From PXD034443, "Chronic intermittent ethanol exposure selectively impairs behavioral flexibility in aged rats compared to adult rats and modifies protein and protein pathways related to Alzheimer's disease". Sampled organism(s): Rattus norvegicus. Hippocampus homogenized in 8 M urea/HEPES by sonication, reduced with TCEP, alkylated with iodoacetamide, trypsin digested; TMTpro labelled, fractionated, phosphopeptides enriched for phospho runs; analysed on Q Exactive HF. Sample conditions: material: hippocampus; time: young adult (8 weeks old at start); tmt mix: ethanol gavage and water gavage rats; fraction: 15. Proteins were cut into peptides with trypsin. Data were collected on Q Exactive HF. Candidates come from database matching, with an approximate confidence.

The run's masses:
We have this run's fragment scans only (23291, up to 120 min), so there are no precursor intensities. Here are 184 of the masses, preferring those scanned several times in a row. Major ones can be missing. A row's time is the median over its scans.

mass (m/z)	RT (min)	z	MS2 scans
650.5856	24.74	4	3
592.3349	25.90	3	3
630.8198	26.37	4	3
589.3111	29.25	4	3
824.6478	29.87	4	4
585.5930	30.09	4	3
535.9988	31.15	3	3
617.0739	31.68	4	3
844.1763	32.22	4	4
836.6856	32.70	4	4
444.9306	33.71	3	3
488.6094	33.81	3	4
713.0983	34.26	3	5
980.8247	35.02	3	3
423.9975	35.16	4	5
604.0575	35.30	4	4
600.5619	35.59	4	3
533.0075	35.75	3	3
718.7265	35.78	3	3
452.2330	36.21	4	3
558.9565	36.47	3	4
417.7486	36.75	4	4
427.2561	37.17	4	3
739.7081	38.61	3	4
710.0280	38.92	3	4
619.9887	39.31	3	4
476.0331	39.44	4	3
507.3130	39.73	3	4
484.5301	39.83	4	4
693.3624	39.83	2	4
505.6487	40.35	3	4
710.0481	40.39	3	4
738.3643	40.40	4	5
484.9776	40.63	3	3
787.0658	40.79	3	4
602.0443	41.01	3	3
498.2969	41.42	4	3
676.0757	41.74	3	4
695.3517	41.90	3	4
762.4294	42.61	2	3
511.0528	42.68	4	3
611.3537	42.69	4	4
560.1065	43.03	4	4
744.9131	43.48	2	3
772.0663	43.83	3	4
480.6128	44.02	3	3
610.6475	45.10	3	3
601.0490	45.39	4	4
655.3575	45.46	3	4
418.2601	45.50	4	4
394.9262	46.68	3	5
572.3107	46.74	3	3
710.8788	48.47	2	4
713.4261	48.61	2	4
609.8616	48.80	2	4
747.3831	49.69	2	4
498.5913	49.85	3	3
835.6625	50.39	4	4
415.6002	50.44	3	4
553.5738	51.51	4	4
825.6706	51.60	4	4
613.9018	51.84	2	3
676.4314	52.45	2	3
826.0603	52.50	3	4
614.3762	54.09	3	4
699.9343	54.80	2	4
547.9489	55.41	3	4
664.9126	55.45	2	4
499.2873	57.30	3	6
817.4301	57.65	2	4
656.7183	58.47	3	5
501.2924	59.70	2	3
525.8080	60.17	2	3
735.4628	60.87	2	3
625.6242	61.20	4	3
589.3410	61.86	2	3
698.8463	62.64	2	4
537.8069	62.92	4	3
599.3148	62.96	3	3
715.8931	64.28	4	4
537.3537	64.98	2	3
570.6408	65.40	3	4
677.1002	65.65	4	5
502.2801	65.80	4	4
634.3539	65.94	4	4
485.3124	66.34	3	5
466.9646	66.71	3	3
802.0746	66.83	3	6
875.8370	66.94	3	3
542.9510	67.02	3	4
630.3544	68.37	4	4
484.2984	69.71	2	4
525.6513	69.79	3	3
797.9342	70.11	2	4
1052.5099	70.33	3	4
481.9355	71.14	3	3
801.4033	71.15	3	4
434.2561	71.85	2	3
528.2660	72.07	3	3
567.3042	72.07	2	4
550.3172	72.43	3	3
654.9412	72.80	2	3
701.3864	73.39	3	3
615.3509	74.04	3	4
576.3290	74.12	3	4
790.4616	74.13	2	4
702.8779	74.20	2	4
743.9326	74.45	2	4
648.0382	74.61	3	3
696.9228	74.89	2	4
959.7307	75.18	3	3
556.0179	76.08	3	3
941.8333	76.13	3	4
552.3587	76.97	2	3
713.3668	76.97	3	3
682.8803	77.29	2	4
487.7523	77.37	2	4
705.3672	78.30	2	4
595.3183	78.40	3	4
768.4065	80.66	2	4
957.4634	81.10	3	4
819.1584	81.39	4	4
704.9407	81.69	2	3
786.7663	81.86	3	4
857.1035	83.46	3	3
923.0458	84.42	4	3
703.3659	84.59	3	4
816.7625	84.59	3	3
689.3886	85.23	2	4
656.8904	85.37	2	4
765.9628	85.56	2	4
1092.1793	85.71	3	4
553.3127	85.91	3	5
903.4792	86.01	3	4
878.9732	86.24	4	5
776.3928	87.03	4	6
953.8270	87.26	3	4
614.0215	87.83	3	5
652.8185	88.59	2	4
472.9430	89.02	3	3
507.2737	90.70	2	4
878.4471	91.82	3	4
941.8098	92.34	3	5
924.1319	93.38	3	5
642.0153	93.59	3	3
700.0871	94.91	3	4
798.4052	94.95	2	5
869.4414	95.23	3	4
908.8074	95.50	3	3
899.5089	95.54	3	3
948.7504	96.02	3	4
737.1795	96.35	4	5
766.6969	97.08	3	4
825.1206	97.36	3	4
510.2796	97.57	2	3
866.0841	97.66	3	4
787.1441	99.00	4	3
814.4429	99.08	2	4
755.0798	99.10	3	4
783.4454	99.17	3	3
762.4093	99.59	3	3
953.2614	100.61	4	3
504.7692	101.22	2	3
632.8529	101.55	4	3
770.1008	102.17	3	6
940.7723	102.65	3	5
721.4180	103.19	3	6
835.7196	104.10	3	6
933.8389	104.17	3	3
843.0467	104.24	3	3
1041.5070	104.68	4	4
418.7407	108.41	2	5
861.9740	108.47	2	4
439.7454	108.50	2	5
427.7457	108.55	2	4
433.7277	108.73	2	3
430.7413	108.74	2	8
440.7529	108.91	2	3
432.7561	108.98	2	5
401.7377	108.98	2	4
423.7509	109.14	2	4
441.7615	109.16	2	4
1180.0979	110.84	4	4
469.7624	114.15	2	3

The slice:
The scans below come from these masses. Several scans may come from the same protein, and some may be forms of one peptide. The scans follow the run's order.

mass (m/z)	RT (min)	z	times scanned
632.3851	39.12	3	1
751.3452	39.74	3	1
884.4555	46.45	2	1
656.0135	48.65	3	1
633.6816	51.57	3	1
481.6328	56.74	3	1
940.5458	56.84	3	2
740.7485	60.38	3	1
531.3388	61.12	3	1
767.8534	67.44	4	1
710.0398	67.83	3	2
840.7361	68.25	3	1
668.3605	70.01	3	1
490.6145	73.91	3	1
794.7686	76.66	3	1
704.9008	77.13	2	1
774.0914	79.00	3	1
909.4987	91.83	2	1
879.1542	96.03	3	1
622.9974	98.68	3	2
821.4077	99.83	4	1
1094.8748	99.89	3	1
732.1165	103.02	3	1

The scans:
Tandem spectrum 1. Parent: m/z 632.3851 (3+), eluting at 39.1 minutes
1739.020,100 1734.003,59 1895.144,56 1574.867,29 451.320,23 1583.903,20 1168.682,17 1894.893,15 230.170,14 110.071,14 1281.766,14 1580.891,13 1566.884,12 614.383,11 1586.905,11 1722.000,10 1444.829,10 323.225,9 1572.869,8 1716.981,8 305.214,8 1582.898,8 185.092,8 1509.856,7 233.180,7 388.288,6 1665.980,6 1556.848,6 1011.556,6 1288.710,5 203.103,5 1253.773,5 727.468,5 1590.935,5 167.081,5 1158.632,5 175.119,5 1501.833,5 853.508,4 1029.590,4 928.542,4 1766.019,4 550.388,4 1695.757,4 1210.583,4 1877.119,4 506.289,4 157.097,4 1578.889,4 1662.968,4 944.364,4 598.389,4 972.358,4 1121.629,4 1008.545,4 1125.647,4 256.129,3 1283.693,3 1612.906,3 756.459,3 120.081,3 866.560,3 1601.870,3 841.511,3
Ion assignments: 451.320 is y_1 | 614.383 is y_2 | 727.468 is y_3 | 841.511 is y_4 | 928.542 is y_5 | 1029.590 is y_6 | 1158.632 is y_7 | 866.560 is b_2 | 1168.682 is b_5 | 1281.766 is b_6 | 1444.829 is b_7 | 506.289 is y_6-H2O++ | 1253.773 is a_6 | 1895.144 is prec | 305.214 is intact tag
Match: (+304.21)-K(+304.21)ETSNLYK(+304.21), 99%
Protein: Nipsnap homolog 1 (Nipsnap1, A0A8I6ALY8)

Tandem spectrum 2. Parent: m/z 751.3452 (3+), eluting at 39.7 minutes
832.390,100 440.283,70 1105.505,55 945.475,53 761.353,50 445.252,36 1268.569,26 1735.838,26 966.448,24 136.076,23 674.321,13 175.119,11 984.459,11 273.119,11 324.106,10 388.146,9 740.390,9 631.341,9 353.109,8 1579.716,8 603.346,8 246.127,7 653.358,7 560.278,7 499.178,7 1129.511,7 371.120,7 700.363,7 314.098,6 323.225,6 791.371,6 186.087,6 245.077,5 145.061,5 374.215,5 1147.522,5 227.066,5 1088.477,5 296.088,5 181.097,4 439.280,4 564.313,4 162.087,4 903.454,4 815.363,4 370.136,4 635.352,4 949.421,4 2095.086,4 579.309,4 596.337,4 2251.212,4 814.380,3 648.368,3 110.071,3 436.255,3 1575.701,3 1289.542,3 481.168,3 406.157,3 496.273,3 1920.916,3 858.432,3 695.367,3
Ion assignments: 175.119 is y_1 | 374.215 is y_4 | 445.252 is y_5 | 560.278 is y_6 | 674.321 is y_7 | 761.353 is y_8 | 832.390 is y_9 | 945.475 is y_10 | 1105.505 is y_11 | 1268.569 is y_12 | 984.459 is b_6 | 1147.522 is b_7 | 814.380 is y_9-H2O | 815.363 is y_9-NH3 | 1088.477 is y_11-NH3 | 966.448 is b_6-H2O | 1129.511 is b_7-H2O | 1289.542 is b_8-H2O | 145.061 is internal SG | 186.087 is internal GQ | 273.119 is internal SGQ | 388.146 is internal DSGQ | 136.076 is imm. Y
Match: (+304.21)-EDSGQYYC(+57.02)IASNDAGAAR, 99%
Protein: Junctional adhesion molecule C (Jam3, Q68FQ2)

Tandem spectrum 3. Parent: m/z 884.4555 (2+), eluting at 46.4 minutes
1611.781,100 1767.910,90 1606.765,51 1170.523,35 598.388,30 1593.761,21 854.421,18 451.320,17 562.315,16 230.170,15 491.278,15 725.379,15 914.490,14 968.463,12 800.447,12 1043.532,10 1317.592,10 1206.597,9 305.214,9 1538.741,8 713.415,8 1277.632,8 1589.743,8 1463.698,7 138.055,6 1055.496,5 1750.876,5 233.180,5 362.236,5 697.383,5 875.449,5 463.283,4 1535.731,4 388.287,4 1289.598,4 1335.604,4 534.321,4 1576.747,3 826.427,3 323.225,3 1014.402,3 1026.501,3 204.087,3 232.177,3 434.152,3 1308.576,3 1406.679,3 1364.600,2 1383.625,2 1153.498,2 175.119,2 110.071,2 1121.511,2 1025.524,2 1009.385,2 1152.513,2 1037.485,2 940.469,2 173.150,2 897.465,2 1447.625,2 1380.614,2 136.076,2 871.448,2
Ion assignments: 451.320 is y_1 | 598.388 is y_2 | 713.415 is y_3 | 800.447 is y_4 | 914.490 is y_5 | 1043.532 is y_6 | 1206.597 is y_7 | 1277.632 is y_8 | 1406.679 is y_9 | 362.236 is b_1 | 491.278 is b_2 | 562.315 is b_3 | 725.379 is b_4 | 854.421 is b_5 | 968.463 is b_6 | 1055.496 is b_7 | 1170.523 is b_8 | 1317.592 is b_9 | 897.465 is y_5-NH3 | 1025.524 is y_6-H2O | 1026.501 is y_6-NH3 | 1037.485 is b_7-H2O | 1152.513 is b_8-H2O | 1153.498 is b_8-NH3 | 463.283 is a_2 | 534.321 is a_3 | 697.383 is a_4 | 826.427 is a_5 | 940.469 is a_6 | 1289.598 is a_9 | 875.449 is prec-H2O++ | 1767.910 is prec | 136.076 is imm. Y | 305.214 is intact tag
Match: (+304.21)-GEAYENSDFK(+304.21), 99%
Protein: G-protein coupled receptor-associated sorting protein 1 (Gprasp1, Q920R4)

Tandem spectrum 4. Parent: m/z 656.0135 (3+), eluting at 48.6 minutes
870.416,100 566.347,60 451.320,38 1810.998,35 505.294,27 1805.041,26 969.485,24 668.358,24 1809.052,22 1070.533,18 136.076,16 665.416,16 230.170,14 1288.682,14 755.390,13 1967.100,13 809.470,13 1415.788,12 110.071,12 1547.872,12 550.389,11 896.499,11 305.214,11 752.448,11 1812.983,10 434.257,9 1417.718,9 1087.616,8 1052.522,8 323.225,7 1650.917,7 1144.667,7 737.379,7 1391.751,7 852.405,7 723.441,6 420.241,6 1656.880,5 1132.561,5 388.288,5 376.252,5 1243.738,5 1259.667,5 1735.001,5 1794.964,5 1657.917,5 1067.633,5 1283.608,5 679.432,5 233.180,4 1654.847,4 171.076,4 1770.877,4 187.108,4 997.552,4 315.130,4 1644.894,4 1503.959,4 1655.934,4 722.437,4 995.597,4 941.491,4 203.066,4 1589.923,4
Ion assignments: 451.320 is y_1 | 566.347 is y_2 | 665.416 is y_3 | 752.448 is y_4 | 809.470 is y_5 | 896.499 is y_6 | 997.552 is y_7 | 434.257 is b_1 | 505.294 is b_2 | 668.358 is b_3 | 755.390 is b_4 | 870.416 is b_5 | 969.485 is b_6 | 1070.533 is b_7 | 737.379 is b_4-H2O | 852.405 is b_5-H2O | 1052.522 is b_7-H2O | 1283.608 is b_10-H2O | 941.491 is a_6 | 187.108 is internal SV | 203.066 is internal SD | 136.076 is imm. Y | 305.214 is intact tag
Match: (+304.21)-EAYSDVTSGSVDK(+304.21), 99%
Protein: G-protein coupled receptor-associated sorting protein 1 (Gprasp1, Q920R4)

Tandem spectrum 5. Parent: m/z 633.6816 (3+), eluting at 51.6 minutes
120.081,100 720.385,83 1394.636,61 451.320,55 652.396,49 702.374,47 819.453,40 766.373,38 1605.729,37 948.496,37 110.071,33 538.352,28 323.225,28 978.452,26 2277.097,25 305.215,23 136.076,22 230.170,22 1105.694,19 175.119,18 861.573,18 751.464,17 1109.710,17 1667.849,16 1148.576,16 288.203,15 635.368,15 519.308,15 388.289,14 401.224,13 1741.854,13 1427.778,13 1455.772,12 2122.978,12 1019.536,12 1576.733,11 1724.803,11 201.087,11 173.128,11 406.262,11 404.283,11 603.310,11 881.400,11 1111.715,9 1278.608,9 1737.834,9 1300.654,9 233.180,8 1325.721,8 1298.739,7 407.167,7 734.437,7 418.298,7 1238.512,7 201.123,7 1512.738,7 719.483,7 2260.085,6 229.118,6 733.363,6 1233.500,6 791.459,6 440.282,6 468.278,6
Ion assignments: 451.320 is y_1 | 538.352 is y_2 | 652.396 is y_3 | 751.464 is y_4 | 404.283 is b_1 | 519.308 is b_2 | 720.385 is b_4 | 819.453 is b_5 | 948.496 is b_6 | 1019.536 is b_7 | 1148.576 is b_8 | 635.368 is y_3-NH3 | 734.437 is y_4-NH3 | 702.374 is b_4-H2O | 791.459 is a_5 | 305.215 is intact tag
Match: (+304.21)-VDNSVEAEVNSK(+304.21), 99%
Protein: G-protein coupled receptor-associated sorting protein 1 (Gprasp1, Q920R4)

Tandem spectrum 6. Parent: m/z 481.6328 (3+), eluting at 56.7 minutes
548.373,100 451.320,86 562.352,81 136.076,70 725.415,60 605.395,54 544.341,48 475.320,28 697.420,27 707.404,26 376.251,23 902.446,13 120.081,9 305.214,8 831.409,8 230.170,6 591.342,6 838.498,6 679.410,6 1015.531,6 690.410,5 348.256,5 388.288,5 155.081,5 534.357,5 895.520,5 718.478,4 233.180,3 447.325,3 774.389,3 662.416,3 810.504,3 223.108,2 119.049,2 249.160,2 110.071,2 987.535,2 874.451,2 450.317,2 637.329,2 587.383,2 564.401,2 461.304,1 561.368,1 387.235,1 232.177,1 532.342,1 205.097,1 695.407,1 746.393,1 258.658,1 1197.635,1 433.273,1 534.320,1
Ion assignments: 451.320 is y_1 | 548.373 is y_2 | 605.395 is y_3 | 718.478 is y_4 | 534.320 is y_7++ | 376.251 is b_1 | 475.320 is b_2 | 562.352 is b_3 | 725.415 is b_4 | 838.498 is b_5 | 895.520 is b_6 | 587.383 is y_3-H2O | 544.341 is b_3-H2O | 707.404 is b_4-H2O | 348.256 is a_1 | 447.325 is a_2 | 534.357 is a_3 | 697.420 is a_4 | 810.504 is a_5 | 155.081 is internal GP | 136.076 is imm. Y | 305.214 is intact tag
Match: (+304.21)-AVSYLGPK(+304.21), 99%
Protein: Copper transport protein ATOX1 (Atox1, Q9WUC4)

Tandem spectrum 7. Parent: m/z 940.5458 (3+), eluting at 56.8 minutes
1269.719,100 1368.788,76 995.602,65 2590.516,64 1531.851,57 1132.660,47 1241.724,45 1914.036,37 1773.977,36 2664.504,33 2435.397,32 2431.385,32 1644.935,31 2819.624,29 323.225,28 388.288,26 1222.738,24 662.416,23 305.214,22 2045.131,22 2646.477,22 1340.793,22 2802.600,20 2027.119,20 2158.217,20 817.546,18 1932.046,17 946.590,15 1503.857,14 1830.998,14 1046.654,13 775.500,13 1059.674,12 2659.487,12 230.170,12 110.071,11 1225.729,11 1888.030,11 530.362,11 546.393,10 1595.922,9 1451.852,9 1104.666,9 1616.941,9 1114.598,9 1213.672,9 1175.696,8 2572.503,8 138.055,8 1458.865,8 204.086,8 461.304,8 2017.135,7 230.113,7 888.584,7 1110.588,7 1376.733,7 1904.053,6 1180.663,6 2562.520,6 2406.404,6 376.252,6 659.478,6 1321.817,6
Ion assignments: nothing assigned
Match: no peptide assigned

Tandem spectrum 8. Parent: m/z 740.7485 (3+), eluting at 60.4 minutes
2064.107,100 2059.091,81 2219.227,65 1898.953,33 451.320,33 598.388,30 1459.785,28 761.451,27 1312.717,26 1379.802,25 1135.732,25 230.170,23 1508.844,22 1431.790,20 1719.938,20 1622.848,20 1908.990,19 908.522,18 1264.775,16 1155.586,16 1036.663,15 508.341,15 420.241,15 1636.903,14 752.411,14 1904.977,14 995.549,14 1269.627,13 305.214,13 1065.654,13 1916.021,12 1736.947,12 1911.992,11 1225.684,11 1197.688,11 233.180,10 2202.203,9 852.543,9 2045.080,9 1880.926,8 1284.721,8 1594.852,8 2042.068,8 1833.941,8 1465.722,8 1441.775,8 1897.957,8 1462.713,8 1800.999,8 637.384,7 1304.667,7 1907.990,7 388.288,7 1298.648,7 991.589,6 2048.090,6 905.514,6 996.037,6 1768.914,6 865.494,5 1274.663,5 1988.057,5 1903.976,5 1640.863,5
Ion assignments: 451.320 is y_1 | 598.388 is y_2 | 761.451 is y_3 | 908.522 is y_4 | 995.549 is y_5 | 1155.586 is y_6 | 1269.627 is y_7 | 1800.999 is y_9 | 420.241 is b_1 | 852.543 is b_2 | 1065.654 is b_4 | 1225.684 is b_5 | 1312.717 is b_6 | 1459.785 is b_7 | 1622.848 is b_8 | 1441.775 is b_7-H2O | 1197.688 is a_5 | 1284.721 is a_6 | 1431.790 is a_7 | 1594.852 is a_8 | 305.214 is intact tag
Match: (+304.21)-DK(+304.21)VNC(+57.02)SFYFK(+304.21), 99%
Protein: Splicing factor U2AF 26 kDa subunit (U2af1l4, Q7TP17)

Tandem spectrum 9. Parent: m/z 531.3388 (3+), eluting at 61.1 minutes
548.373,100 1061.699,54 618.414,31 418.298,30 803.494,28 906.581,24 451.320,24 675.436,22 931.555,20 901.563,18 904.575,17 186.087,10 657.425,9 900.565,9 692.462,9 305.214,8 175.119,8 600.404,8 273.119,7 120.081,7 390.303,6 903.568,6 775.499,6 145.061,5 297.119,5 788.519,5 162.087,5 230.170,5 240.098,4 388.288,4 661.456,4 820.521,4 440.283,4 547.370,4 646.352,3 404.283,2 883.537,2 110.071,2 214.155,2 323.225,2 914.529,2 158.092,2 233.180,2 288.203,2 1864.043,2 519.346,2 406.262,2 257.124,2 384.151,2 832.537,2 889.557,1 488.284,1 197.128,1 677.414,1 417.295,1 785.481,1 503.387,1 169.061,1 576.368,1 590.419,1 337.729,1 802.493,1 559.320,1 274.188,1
Ion assignments: 451.320 is y_1 | 548.373 is y_2 | 661.456 is y_3 | 418.298 is b_1 | 618.414 is b_3 | 675.436 is b_4 | 803.494 is b_5 | 931.555 is b_6 | 600.404 is b_3-H2O | 657.425 is b_4-H2O | 785.481 is b_5-H2O | 914.529 is b_6-NH3 | 390.303 is a_1 | 503.387 is a_2 | 590.419 is a_3 | 775.499 is a_5 | 145.061 is internal SG | 158.092 is internal GQ-CO | 186.087 is internal GQ | 257.124 is internal QQ | 273.119 is internal SGQ | 305.214 is intact tag
Match: (+304.21)-IISGQQLPK(+304.21), 99%
Protein: 1-phosphatidylinositol 4,5-bisphosphate phosphodiesterase delta-1 (Plcd1, P10688)

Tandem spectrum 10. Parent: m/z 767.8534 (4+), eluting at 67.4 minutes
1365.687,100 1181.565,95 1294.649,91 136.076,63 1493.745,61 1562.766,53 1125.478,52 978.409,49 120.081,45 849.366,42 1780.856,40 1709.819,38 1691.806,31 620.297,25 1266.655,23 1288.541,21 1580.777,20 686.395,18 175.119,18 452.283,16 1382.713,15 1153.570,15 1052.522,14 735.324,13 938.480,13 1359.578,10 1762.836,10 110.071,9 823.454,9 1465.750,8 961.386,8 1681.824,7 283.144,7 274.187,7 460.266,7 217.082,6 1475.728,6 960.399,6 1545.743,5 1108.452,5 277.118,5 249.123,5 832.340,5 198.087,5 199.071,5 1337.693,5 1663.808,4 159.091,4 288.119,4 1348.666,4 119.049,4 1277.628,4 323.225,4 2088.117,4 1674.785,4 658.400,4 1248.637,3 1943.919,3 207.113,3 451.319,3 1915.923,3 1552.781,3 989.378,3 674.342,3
Ion assignments: 175.119 is y_1 | 274.187 is y_2 | 460.266 is y_3 | 620.297 is y_4 | 735.324 is y_5 | 849.366 is y_6 | 978.409 is y_7 | 1125.478 is y_8 | 1288.541 is y_9 | 1359.578 is y_10 | 452.283 is b_1 | 686.395 is b_3 | 823.454 is b_4 | 938.480 is b_5 | 1052.522 is b_6 | 1181.565 is b_7 | 1294.649 is b_8 | 1365.687 is b_9 | 1493.745 is b_10 | 1580.777 is b_11 | 1709.819 is b_12 | 1780.856 is b_13 | 1943.919 is b_14 | 832.340 is y_6-NH3 | 960.399 is y_7-H2O | 961.386 is y_7-NH3 | 1108.452 is y_8-NH3 | 1277.628 is b_8-NH3 | 1348.666 is b_9-NH3 | 674.342 is b_9-H2O++ | 1475.728 is b_10-H2O | 1562.766 is b_11-H2O | 1691.806 is b_12-H2O | 1762.836 is b_13-H2O | 658.400 is a_3 | 1153.570 is a_7 | 1266.655 is a_8 | 1337.693 is a_9 | 1465.750 is a_10 | 1552.781 is a_11 | 1681.824 is a_12 | 1915.923 is a_14 | 199.071 is internal SE-H2O | 217.082 is internal SE | 249.123 is internal FE-CO | 277.118 is internal FE | 288.119 is internal SEA | 110.071 is imm. H | 120.081 is imm. F | 136.076 is imm. Y | 159.091 is imm. W
Match: (+304.21)-FPHHDNELAQSEAYFENDC(+57.02)WVR, 99%
Protein: Cysteine--tRNA ligase, cytoplasmic (Cars1, A6HYC6)

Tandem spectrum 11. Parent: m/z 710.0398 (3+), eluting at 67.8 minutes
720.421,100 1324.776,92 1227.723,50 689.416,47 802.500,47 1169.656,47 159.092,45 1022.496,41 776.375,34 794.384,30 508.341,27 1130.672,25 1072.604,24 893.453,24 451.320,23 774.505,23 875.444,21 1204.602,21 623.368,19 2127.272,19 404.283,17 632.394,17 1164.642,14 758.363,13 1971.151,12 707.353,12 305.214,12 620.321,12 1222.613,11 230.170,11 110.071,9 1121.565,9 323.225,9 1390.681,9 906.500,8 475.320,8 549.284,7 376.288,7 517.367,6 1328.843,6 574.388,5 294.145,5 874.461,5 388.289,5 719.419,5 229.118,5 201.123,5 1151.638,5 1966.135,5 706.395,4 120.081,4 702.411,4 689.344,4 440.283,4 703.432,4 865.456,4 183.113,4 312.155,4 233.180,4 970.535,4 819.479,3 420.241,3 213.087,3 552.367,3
Ion assignments: 451.320 is y_1 | 508.341 is y_2 | 623.368 is y_3 | 720.421 is y_4 | 906.500 is y_5 | 420.241 is b_1 | 549.284 is b_2 | 620.321 is b_3 | 707.353 is b_4 | 794.384 is b_5 | 893.453 is b_6 | 1022.496 is b_7 | 1121.565 is b_8 | 1222.613 is b_9 | 702.411 is y_4-H2O | 689.344 is b_4-H2O | 776.375 is b_5-H2O | 875.444 is b_6-H2O | 1204.602 is b_9-H2O | 1390.681 is b_10-H2O | 865.456 is a_6 | 183.113 is internal VT-H2O | 201.123 is internal VT | 213.087 is internal PD | 229.118 is internal VE | 159.092 is imm. W | 305.214 is intact tag
Match: (+304.21)-DEASSVEVTWPDGK(+304.21), 99%
Protein: Cartilage acidic protein 1 (Crtac1, A0A096MJG4)

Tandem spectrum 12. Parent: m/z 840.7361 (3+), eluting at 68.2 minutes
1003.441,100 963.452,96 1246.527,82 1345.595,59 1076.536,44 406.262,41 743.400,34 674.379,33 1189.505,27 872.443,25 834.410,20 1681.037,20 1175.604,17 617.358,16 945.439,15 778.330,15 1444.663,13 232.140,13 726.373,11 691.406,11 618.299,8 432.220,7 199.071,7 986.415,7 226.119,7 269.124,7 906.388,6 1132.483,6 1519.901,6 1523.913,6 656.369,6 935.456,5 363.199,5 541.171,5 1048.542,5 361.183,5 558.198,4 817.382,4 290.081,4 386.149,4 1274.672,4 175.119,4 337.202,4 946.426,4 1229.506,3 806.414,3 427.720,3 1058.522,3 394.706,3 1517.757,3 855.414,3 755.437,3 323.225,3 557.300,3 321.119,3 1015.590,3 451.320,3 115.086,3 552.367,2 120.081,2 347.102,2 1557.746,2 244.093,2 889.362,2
Ion assignments: 175.119 is y_1 | 232.140 is y_2 | 361.183 is y_3 | 432.220 is y_4 | 618.299 is y_5 | 778.330 is y_6 | 906.388 is y_7 | 1003.441 is y_8 | 1132.483 is y_9 | 1189.505 is y_10 | 1246.527 is y_11 | 1345.595 is y_12 | 1444.663 is y_13 | 1557.746 is y_14 | 406.262 is b_1 | 617.358 is b_3 | 674.379 is b_4 | 834.410 is b_5 | 963.452 is b_6 | 1076.536 is b_7 | 1175.604 is b_8 | 1274.672 is b_9 | 1517.757 is b_12 | 889.362 is y_7-NH3 | 986.415 is y_8-NH3 | 1229.506 is y_11-NH3 | 656.369 is b_4-H2O | 817.382 is b_5-NH3 | 945.439 is b_6-H2O | 946.426 is b_6-NH3 | 1058.522 is b_7-H2O | 806.414 is a_5 | 935.456 is a_6 | 1048.542 is a_7 | 226.119 is internal PQ | 244.093 is internal GGE | 269.124 is internal PNG | 290.081 is internal C(+57.02)E | 347.102 is internal GC(+57.02)E | 386.149 is internal PQC(+57.02) | 558.198 is internal PNGC(+57.02)E
Match: (+304.21)-TPNGC(+57.02)ELVVGGEPQC(+57.02)WAEGR, 99%
Protein: Aspartate beta-hydroxylase domain-containing protein 2 (Asphd2, Q5HZW3)

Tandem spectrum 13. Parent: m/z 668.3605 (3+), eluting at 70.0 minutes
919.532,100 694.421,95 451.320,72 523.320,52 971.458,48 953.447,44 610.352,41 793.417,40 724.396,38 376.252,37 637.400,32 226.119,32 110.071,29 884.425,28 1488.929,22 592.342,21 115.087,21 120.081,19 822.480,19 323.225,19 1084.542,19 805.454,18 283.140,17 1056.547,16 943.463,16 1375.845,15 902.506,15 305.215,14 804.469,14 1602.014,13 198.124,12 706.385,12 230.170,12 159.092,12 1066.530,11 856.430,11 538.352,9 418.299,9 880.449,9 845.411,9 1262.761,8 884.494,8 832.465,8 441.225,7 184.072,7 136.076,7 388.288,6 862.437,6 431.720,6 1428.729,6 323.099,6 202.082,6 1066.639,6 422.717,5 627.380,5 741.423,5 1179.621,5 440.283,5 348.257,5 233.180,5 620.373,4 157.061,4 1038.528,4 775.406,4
Ion assignments: 451.320 is y_1 | 637.400 is y_2 | 694.421 is y_3 | 822.480 is y_4 | 919.532 is y_5 | 376.252 is b_1 | 523.320 is b_2 | 610.352 is b_3 | 724.396 is b_4 | 884.425 is b_5 | 971.458 is b_6 | 1084.542 is b_7 | 620.373 is y_2-NH3 | 804.469 is y_4-H2O | 805.454 is y_4-NH3 | 902.506 is y_5-NH3 | 592.342 is b_3-H2O | 706.385 is b_4-H2O | 953.447 is b_6-H2O | 1066.530 is b_7-H2O | 348.257 is a_1 | 856.430 is a_5 | 943.463 is a_6 | 1056.547 is a_7 | 184.072 is internal SN-H2O | 198.124 is internal PQ-CO | 202.082 is internal SN | 226.119 is internal PQ | 283.140 is internal PQG | 120.081 is imm. F | 159.092 is imm. W | 305.215 is intact tag
Match: (+304.21)-AFSNC(+57.02)SLPQGWK(+304.21), 99%
Protein: Aspartate beta-hydroxylase domain-containing protein 2 (Asphd2, Q5HZW3)

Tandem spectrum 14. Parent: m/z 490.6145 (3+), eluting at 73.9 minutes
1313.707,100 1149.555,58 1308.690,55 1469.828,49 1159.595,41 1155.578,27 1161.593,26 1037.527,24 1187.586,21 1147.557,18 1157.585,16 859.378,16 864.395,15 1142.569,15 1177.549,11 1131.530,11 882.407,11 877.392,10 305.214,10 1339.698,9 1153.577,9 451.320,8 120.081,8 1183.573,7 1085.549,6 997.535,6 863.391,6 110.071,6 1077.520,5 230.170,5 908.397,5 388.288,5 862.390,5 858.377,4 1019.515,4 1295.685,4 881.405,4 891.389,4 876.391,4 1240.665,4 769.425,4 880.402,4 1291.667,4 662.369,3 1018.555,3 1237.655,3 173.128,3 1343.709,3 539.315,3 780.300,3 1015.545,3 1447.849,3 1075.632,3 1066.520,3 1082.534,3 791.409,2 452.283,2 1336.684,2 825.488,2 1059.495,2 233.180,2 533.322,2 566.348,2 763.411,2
Ion assignments: nothing assigned
Match: unidentified

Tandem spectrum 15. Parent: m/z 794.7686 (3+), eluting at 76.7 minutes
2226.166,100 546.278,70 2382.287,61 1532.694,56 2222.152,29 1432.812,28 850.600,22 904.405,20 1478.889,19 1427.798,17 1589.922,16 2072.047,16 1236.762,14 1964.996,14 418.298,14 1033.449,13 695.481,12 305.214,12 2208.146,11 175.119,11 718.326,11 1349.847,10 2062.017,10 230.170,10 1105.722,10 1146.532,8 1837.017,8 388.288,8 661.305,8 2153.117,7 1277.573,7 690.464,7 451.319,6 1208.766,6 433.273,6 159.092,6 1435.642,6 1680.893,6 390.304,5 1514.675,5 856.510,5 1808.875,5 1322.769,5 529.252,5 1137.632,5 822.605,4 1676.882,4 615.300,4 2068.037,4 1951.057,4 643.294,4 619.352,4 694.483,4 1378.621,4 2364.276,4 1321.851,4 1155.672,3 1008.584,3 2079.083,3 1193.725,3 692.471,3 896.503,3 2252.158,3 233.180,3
Ion assignments: 175.119 is y_1 | 546.278 is y_4 | 661.305 is y_5 | 718.326 is y_6 | 904.405 is y_7 | 1033.449 is y_8 | 1146.532 is y_9 | 1277.573 is y_10 | 1378.621 is y_11 | 1435.642 is y_12 | 1532.694 is y_13 | 1964.996 is y_14 | 418.298 is b_1 | 850.600 is b_2 | 1105.722 is b_5 | 1236.762 is b_6 | 1349.847 is b_7 | 1478.889 is b_8 | 1837.017 is b_11 | 1951.057 is b_12 | 529.252 is y_4-NH3 | 1514.675 is y_13-H2O | 390.304 is a_1 | 822.605 is a_2 | 1208.766 is a_6 | 1321.851 is a_7 | 2382.287 is prec | 159.092 is imm. W | 305.214 is intact tag
Match: (+304.21)-LK(+304.21)PGTMIEWGN(+0.98)NWAR, 99%
Protein: Nipsnap homolog 1 (Nipsnap1, A0A8I6ALY8)

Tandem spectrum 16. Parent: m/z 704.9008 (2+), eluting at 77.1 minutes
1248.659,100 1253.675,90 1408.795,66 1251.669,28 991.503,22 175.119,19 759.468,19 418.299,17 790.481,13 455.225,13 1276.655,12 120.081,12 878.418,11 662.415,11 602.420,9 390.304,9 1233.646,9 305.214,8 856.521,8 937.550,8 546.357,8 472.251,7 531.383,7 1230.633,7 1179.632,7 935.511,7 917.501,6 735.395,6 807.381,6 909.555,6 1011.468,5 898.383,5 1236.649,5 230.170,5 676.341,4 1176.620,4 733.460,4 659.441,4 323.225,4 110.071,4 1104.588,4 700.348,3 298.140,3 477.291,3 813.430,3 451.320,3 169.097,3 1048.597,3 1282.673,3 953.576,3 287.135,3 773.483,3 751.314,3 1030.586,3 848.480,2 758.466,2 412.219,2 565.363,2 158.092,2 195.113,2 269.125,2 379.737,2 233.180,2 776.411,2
Ion assignments: 175.119 is y_1 | 472.251 is y_4 | 676.341 is y_6 | 807.381 is y_7 | 878.418 is y_8 | 991.503 is y_9 | 418.299 is b_1 | 531.383 is b_2 | 602.420 is b_3 | 733.460 is b_4 | 790.481 is b_5 | 937.550 is b_6 | 158.092 is y_1-NH3 | 287.135 is y_2-NH3 | 455.225 is y_4-NH3 | 390.304 is a_1 | 909.555 is a_6 | 1408.795 is prec | 298.140 is internal PAE | 120.081 is imm. F | 305.214 is intact tag
Match: (+304.21)-IIAMGFPAER, 99%
Protein: Phosphatidylinositol 3,4,5-trisphosphate 3-phosphatase and dual-specificity protein phosphatase PTEN (Pten, O54857)

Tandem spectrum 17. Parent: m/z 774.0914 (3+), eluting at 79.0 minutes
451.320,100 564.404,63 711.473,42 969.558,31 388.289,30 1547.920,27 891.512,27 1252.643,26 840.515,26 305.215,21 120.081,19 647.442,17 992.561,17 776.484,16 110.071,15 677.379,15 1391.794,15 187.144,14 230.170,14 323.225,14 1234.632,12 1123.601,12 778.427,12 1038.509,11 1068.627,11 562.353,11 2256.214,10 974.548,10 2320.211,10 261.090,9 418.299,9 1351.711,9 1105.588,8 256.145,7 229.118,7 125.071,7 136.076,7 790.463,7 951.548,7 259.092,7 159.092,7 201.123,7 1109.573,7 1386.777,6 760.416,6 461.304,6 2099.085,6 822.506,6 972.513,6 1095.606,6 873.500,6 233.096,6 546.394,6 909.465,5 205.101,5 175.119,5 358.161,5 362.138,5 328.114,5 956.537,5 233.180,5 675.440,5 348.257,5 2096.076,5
Ion assignments: 451.320 is y_1 | 564.404 is y_2 | 711.473 is y_3 | 840.515 is y_4 | 969.558 is y_5 | 1068.627 is y_6 | 647.442 is b_3 | 776.484 is b_4 | 891.512 is b_5 | 992.561 is b_6 | 1123.601 is b_7 | 1252.643 is b_8 | 1351.711 is b_9 | 546.394 is y_2-H2O | 822.506 is y_4-H2O | 951.548 is y_5-H2O | 873.500 is b_5-H2O | 974.548 is b_6-H2O | 1105.588 is b_7-H2O | 1234.632 is b_8-H2O | 187.144 is a_2 | 1095.606 is a_7 | 201.123 is internal EV-CO | 205.101 is internal TM-CO | 229.118 is internal EV | 233.096 is internal TM | 259.092 is internal EE | 261.090 is internal ME | 358.161 is internal EVE | 362.138 is internal TME | 562.353 is internal K(+304.21)E | 675.440 is internal LK(+304.21)E | 677.379 is internal K(+304.21)ED | 778.427 is internal K(+304.21)EDT | 790.463 is internal LK(+304.21)ED | 120.081 is imm. F | 305.215 is intact tag
Match: TLK(+304.21)EDTMEVEEFLK(+304.21), 99%
Protein: Tyrosine-protein kinase (Abl2, F1M0N1)

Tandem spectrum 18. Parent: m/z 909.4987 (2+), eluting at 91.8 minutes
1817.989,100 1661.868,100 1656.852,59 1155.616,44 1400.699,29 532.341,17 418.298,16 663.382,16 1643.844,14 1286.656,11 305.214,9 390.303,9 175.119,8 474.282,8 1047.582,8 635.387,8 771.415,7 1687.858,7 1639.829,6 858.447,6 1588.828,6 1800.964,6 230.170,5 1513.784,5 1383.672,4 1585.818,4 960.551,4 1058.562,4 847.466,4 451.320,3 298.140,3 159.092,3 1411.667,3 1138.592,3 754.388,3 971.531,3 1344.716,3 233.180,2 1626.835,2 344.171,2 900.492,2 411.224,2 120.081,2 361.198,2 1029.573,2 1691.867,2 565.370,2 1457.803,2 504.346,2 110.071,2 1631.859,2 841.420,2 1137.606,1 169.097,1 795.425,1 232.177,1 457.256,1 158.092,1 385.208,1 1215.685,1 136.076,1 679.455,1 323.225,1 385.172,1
Ion assignments: 175.119 is y_1 | 361.198 is y_2 | 474.282 is y_3 | 771.415 is y_6 | 858.447 is y_7 | 971.531 is y_8 | 1058.562 is y_9 | 1155.616 is y_10 | 1286.656 is y_11 | 1400.699 is y_12 | 418.298 is b_1 | 532.341 is b_2 | 663.382 is b_3 | 847.466 is b_5 | 960.551 is b_6 | 1047.582 is b_7 | 1344.716 is b_10 | 1457.803 is b_11 | 158.092 is y_1-NH3 | 344.171 is y_2-NH3 | 457.256 is y_3-NH3 | 754.388 is y_6-NH3 | 841.420 is y_7-NH3 | 1137.606 is y_10-H2O | 1138.592 is y_10-NH3 | 1383.672 is y_12-NH3 | 1029.573 is b_7-H2O | 390.303 is a_1 | 504.346 is a_2 | 635.387 is a_3 | 900.492 is prec-H2O++ | 1817.989 is prec | 169.097 is internal PA | 298.140 is internal PAE | 385.172 is internal SPAE | 385.208 is internal PSLS | 411.224 is internal PAEL | 159.092 is imm. W | 305.214 is intact tag
Match: (+304.21)-INMPSLSPAELWR, 99%
Protein: Probable proline--tRNA ligase, mitochondrial (Pars2, Q5M7W7)

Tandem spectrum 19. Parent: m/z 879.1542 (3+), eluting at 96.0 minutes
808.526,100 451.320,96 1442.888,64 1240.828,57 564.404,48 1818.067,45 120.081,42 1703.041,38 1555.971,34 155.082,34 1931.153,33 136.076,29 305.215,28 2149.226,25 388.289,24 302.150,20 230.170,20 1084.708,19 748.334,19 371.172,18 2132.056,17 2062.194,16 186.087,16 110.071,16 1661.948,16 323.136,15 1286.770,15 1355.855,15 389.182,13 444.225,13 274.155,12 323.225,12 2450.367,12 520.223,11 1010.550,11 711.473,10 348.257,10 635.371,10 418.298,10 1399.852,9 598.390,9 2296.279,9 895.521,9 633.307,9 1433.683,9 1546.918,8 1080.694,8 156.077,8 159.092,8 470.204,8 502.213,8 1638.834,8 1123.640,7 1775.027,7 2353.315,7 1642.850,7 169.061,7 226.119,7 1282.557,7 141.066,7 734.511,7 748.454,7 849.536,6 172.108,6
Ion assignments: 451.320 is y_1 | 564.404 is y_2 | 711.473 is y_3 | 808.526 is y_4 | 1240.828 is y_5 | 1355.855 is y_6 | 1442.888 is y_7 | 1555.971 is y_8 | 1703.041 is y_9 | 1818.067 is y_10 | 1931.153 is y_11 | 2062.194 is y_12 | 2149.226 is y_13 | 2296.279 is y_14 | 2353.315 is y_15 | 2450.367 is y_16 | 186.087 is b_2 | 169.061 is b_2-NH3 | 323.136 is b_4-NH3 | 470.204 is b_5-NH3 | 155.082 is internal PG | 302.150 is internal PGF | 389.182 is internal PGFS | 520.223 is internal PGFSM | 633.307 is internal PGFSML | 635.371 is internal SDK(+304.21) | 748.454 is internal LSDK(+304.21) | 120.081 is imm. F | 305.215 is intact tag
Match: ANPGFSMLDFLSDK(+304.21)PFIK(+304.21), 99%
Protein: Adipocyte plasma membrane-associated protein (Apmap, Q7TP48)

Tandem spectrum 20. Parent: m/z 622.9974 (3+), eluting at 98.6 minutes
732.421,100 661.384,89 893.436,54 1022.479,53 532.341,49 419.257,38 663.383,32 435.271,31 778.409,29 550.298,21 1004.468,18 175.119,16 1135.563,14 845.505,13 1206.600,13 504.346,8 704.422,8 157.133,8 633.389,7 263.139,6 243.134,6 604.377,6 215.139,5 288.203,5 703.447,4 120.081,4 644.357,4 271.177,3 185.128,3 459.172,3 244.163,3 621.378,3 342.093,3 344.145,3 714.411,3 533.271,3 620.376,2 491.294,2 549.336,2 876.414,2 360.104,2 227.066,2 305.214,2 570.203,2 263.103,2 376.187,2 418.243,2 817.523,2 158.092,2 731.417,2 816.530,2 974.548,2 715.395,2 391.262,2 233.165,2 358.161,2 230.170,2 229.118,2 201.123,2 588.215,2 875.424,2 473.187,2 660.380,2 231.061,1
Ion assignments: 175.119 is y_1 | 288.203 is y_2 | 435.271 is y_3 | 550.298 is y_4 | 663.383 is y_5 | 778.409 is y_6 | 893.436 is y_7 | 1022.479 is y_8 | 1135.563 is y_9 | 1206.600 is y_10 | 419.257 is b_1 | 532.341 is b_2 | 661.384 is b_3 | 732.421 is b_4 | 845.505 is b_5 | 974.548 is b_6 | 158.092 is y_1-NH3 | 271.177 is y_2-NH3 | 418.243 is y_3-NH3 | 533.271 is y_4-NH3 | 875.424 is y_7-H2O | 876.414 is y_7-NH3 | 1004.468 is y_8-H2O | 644.357 is b_3-NH3 | 714.411 is b_4-H2O | 715.395 is b_4-NH3 | 391.262 is a_1 | 504.346 is a_2 | 633.389 is a_3 | 704.422 is a_4 | 157.133 is internal AL-CO | 185.128 is internal AL | 201.123 is internal DL-CO | 215.139 is internal LE-CO | 229.118 is internal DL | 231.061 is internal DD | 243.134 is internal LE | 263.103 is internal DF | 342.093 is internal EDD-H2O | 344.145 is internal DDL | 358.161 is internal LED | 360.104 is internal EDD | 376.187 is internal LDF | 459.172 is internal DDLD | 473.187 is internal LEDD | 120.081 is imm. F | 305.214 is intact tag
Match: (+304.21)-NLEALEDDLDFLR, 99%
Protein: Prefoldin subunit 3 (Vbp1, A6KU95)

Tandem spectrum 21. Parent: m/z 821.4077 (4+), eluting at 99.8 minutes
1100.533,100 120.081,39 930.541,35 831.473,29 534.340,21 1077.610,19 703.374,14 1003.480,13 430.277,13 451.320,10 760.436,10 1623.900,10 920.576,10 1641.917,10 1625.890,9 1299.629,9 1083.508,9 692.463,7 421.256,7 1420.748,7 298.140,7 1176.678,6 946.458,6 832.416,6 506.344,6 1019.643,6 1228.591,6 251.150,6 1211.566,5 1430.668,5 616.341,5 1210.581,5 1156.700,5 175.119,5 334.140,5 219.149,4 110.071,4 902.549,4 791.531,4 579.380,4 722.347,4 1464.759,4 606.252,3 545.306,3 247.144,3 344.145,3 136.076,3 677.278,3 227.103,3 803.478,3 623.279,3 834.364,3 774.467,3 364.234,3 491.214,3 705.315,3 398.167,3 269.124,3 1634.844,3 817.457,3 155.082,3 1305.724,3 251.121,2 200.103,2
Ion assignments: 175.119 is y_1 | 430.277 is y_4 | 545.306 is y_5 | 616.341 is y_6 | 703.374 is y_7 | 832.416 is y_8 | 946.458 is y_9 | 1003.480 is y_10 | 1100.533 is y_11 | 1228.591 is y_12 | 1299.629 is y_13 | 1430.668 is y_14 | 251.150 is b_2 | 364.234 is b_3 | 421.256 is b_4 | 534.340 is b_5 | 760.436 is b_7 | 831.473 is b_8 | 930.541 is b_9 | 1077.610 is b_10 | 1176.678 is b_11 | 1305.724 is b_12 | 1420.748 is b_13 | 1634.844 is b_15 | 1083.508 is y_11-NH3 | 1210.581 is y_12-H2O | 1211.566 is y_12-NH3 | 506.344 is a_5 | 803.478 is a_8 | 902.549 is a_9 | 155.082 is internal PG | 200.103 is internal AQ | 219.149 is internal VF-CO | 227.103 is internal PE | 247.144 is internal VF | 269.124 is internal PGN | 298.140 is internal PEA | 334.140 is internal DAF | 344.145 is internal VED | 398.167 is internal PGNE | 491.214 is internal FVED | 110.071 is imm. H | 120.081 is imm. F
Match: LHLGIPEAVFVEDVDAFMAQPGNESADAALR, 99%
Protein: Prefoldin subunit 3 (Vbp1, A6KU95)

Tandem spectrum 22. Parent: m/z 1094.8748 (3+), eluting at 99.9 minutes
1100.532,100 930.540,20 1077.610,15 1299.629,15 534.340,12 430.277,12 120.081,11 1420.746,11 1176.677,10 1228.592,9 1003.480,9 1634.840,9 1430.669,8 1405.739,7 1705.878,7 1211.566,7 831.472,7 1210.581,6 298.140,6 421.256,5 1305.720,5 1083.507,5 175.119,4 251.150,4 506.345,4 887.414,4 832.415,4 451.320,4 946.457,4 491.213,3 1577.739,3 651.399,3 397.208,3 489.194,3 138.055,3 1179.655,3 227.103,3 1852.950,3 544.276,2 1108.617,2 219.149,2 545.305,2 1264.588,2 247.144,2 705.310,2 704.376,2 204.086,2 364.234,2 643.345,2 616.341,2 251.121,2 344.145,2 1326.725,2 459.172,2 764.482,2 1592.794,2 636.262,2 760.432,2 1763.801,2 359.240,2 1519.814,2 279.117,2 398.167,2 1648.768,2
The same neutral mass as scan 21, at another charge and at about the same time. Recurring here: scan 21's y_6, y_8, y_9, y_10, y_11, y_12, y_13 and y_14.
Ion assignments: 175.119 is y_1 | 359.240 is y_3 | 430.277 is y_4 | 545.305 is y_5 | 616.341 is y_6 | 832.415 is y_8 | 946.457 is y_9 | 1003.480 is y_10 | 1100.532 is y_11 | 1228.592 is y_12 | 1299.629 is y_13 | 1430.669 is y_14 | 1577.739 is y_15 | 1648.768 is y_16 | 1763.801 is y_17 | 251.150 is b_2 | 364.234 is b_3 | 421.256 is b_4 | 534.340 is b_5 | 760.432 is b_7 | 831.472 is b_8 | 930.540 is b_9 | 1077.610 is b_10 | 1176.677 is b_11 | 1305.720 is b_12 | 1420.746 is b_13 | 1519.814 is b_14 | 1634.840 is b_15 | 1705.878 is b_16 | 1852.950 is b_17 | 1083.507 is y_11-NH3 | 1210.581 is y_12-H2O | 1211.566 is y_12-NH3 | 506.345 is a_5 | 219.149 is internal VF-CO | 227.103 is internal PE | 247.144 is internal VF | 251.121 is internal FM-CO | 279.117 is internal FM | 298.140 is internal PEA | 344.145 is internal VED | 397.208 is internal GIPE | 398.167 is internal PGNE | 459.172 is internal EDVD | 491.213 is internal FVED | 544.276 is internal PEAVF | 643.345 is internal PEAVFV | 120.081 is imm. F
Match: LHLGIPEAVFVEDVDAFMAQPGNESADAALR, 99%
Protein: Prefoldin subunit 3 (Vbp1, A6KU95)

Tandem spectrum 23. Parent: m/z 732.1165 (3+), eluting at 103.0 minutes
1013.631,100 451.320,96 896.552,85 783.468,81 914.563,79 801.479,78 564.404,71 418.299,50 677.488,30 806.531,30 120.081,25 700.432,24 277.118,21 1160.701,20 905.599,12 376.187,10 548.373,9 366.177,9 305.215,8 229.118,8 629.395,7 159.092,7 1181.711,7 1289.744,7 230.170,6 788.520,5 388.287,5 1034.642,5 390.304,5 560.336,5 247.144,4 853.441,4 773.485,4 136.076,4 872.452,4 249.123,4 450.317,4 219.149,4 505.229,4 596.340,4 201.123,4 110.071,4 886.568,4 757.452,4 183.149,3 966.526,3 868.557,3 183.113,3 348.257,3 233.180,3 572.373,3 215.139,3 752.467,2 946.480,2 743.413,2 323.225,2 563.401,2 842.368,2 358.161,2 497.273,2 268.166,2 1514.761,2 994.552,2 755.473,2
Ion assignments: 451.320 is y_1 | 564.404 is y_2 | 677.488 is y_3 | 806.531 is y_4 | 905.599 is y_5 | 1034.642 is y_6 | 1181.711 is y_7 | 418.299 is b_1 | 572.373 is b_3 | 629.395 is b_4 | 700.432 is b_5 | 801.479 is b_6 | 914.563 is b_7 | 1013.631 is b_8 | 1160.701 is b_9 | 1289.744 is b_10 | 788.520 is y_4-H2O | 896.552 is b_7-H2O | 390.304 is a_1 | 773.485 is a_6 | 886.568 is a_7 | 201.123 is internal EV-CO | 215.139 is internal TL | 219.149 is internal VF-CO | 229.118 is internal EV | 247.144 is internal VF | 249.123 is internal FE-CO | 277.118 is internal FE | 358.161 is internal EVE | 376.187 is internal VFE | 497.273 is internal PGGATL | 505.229 is internal FEVE | 120.081 is imm. F | 305.215 is intact tag
Match: (+304.21)-IPGGATLVFEVELLK(+304.21), 99%
Protein: peptidylprolyl isomerase (Fkbp2, D3ZZR9)

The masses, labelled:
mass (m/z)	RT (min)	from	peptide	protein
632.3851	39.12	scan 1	(+304.21)-K(+304.21)ETSNLYK(+304.21)	Nipsnap1
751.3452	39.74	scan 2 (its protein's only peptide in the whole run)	(+304.21)-EDSGQYYC(+57.02)IASNDAGAAR	Jam3 (rests on one peptide)
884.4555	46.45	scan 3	(+304.21)-GEAYENSDFK(+304.21)	Gprasp1
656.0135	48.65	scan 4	(+304.21)-EAYSDVTSGSVDK(+304.21)	Gprasp1
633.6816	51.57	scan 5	(+304.21)-VDNSVEAEVNSK(+304.21)	Gprasp1
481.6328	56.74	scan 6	(+304.21)-AVSYLGPK(+304.21)	Atox1
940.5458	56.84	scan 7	unknown	-
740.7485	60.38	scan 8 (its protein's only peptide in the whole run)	(+304.21)-DK(+304.21)VNC(+57.02)SFYFK(+304.21)	U2af1l4 (rests on one peptide)
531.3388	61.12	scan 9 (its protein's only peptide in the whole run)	(+304.21)-IISGQQLPK(+304.21)	Plcd1 (rests on one peptide)
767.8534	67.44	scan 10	(+304.21)-FPHHDNELAQSEAYFENDC(+57.02)WVR	Cars1
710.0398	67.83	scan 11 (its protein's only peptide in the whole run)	(+304.21)-DEASSVEVTWPDGK(+304.21)	Crtac1 (rests on one peptide)
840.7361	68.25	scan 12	(+304.21)-TPNGC(+57.02)ELVVGGEPQC(+57.02)WAEGR	Asphd2
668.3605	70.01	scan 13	(+304.21)-AFSNC(+57.02)SLPQGWK(+304.21)	Asphd2
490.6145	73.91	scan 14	unknown	-
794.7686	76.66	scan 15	(+304.21)-LK(+304.21)PGTMIEWGN(+0.98)NWAR	Nipsnap1
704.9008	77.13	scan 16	(+304.21)-IIAMGFPAER	Pten
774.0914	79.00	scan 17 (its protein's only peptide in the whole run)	TLK(+304.21)EDTMEVEEFLK(+304.21)	Abl2 (rests on one peptide)
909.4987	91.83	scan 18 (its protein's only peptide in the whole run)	(+304.21)-INMPSLSPAELWR	Pars2 (rests on one peptide)
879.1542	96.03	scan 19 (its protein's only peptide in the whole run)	ANPGFSMLDFLSDK(+304.21)PFIK(+304.21)	Apmap (rests on one peptide)
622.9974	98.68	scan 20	(+304.21)-NLEALEDDLDFLR	Vbp1
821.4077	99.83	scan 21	LHLGIPEAVFVEDVDAFMAQPGNESADAALR	Vbp1
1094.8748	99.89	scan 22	LHLGIPEAVFVEDVDAFMAQPGNESADAALR	Vbp1
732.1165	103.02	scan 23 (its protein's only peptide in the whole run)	(+304.21)-IPGGATLVFEVELLK(+304.21)	Fkbp2 (rests on one peptide)

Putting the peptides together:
- Scans 1 and 15: 2 peptides of Nipsnap homolog 1 (Nipsnap1, A0A8I6ALY8). These scans cover residues 96-103 and 222-236 of its 314 residues.
- Scans 3, 4 and 5: 3 peptides of G-protein coupled receptor-associated sorting protein 1 (Gprasp1, Q920R4). These scans cover residues 181-190, 336-348 and 616-627 of its 1346 residues.
- Scans 12 and 13: 2 peptides of Aspartate beta-hydroxylase domain-containing protein 2 (Asphd2, Q5HZW3). These scans cover residues 182-193 and 273-292 of its 343 residues.
- Scans 20, 21 and 22: 2 peptides of Prefoldin subunit 3 (Vbp1, A6KU95). These scans cover residues 18-48 and 151-163 of its 172 residues.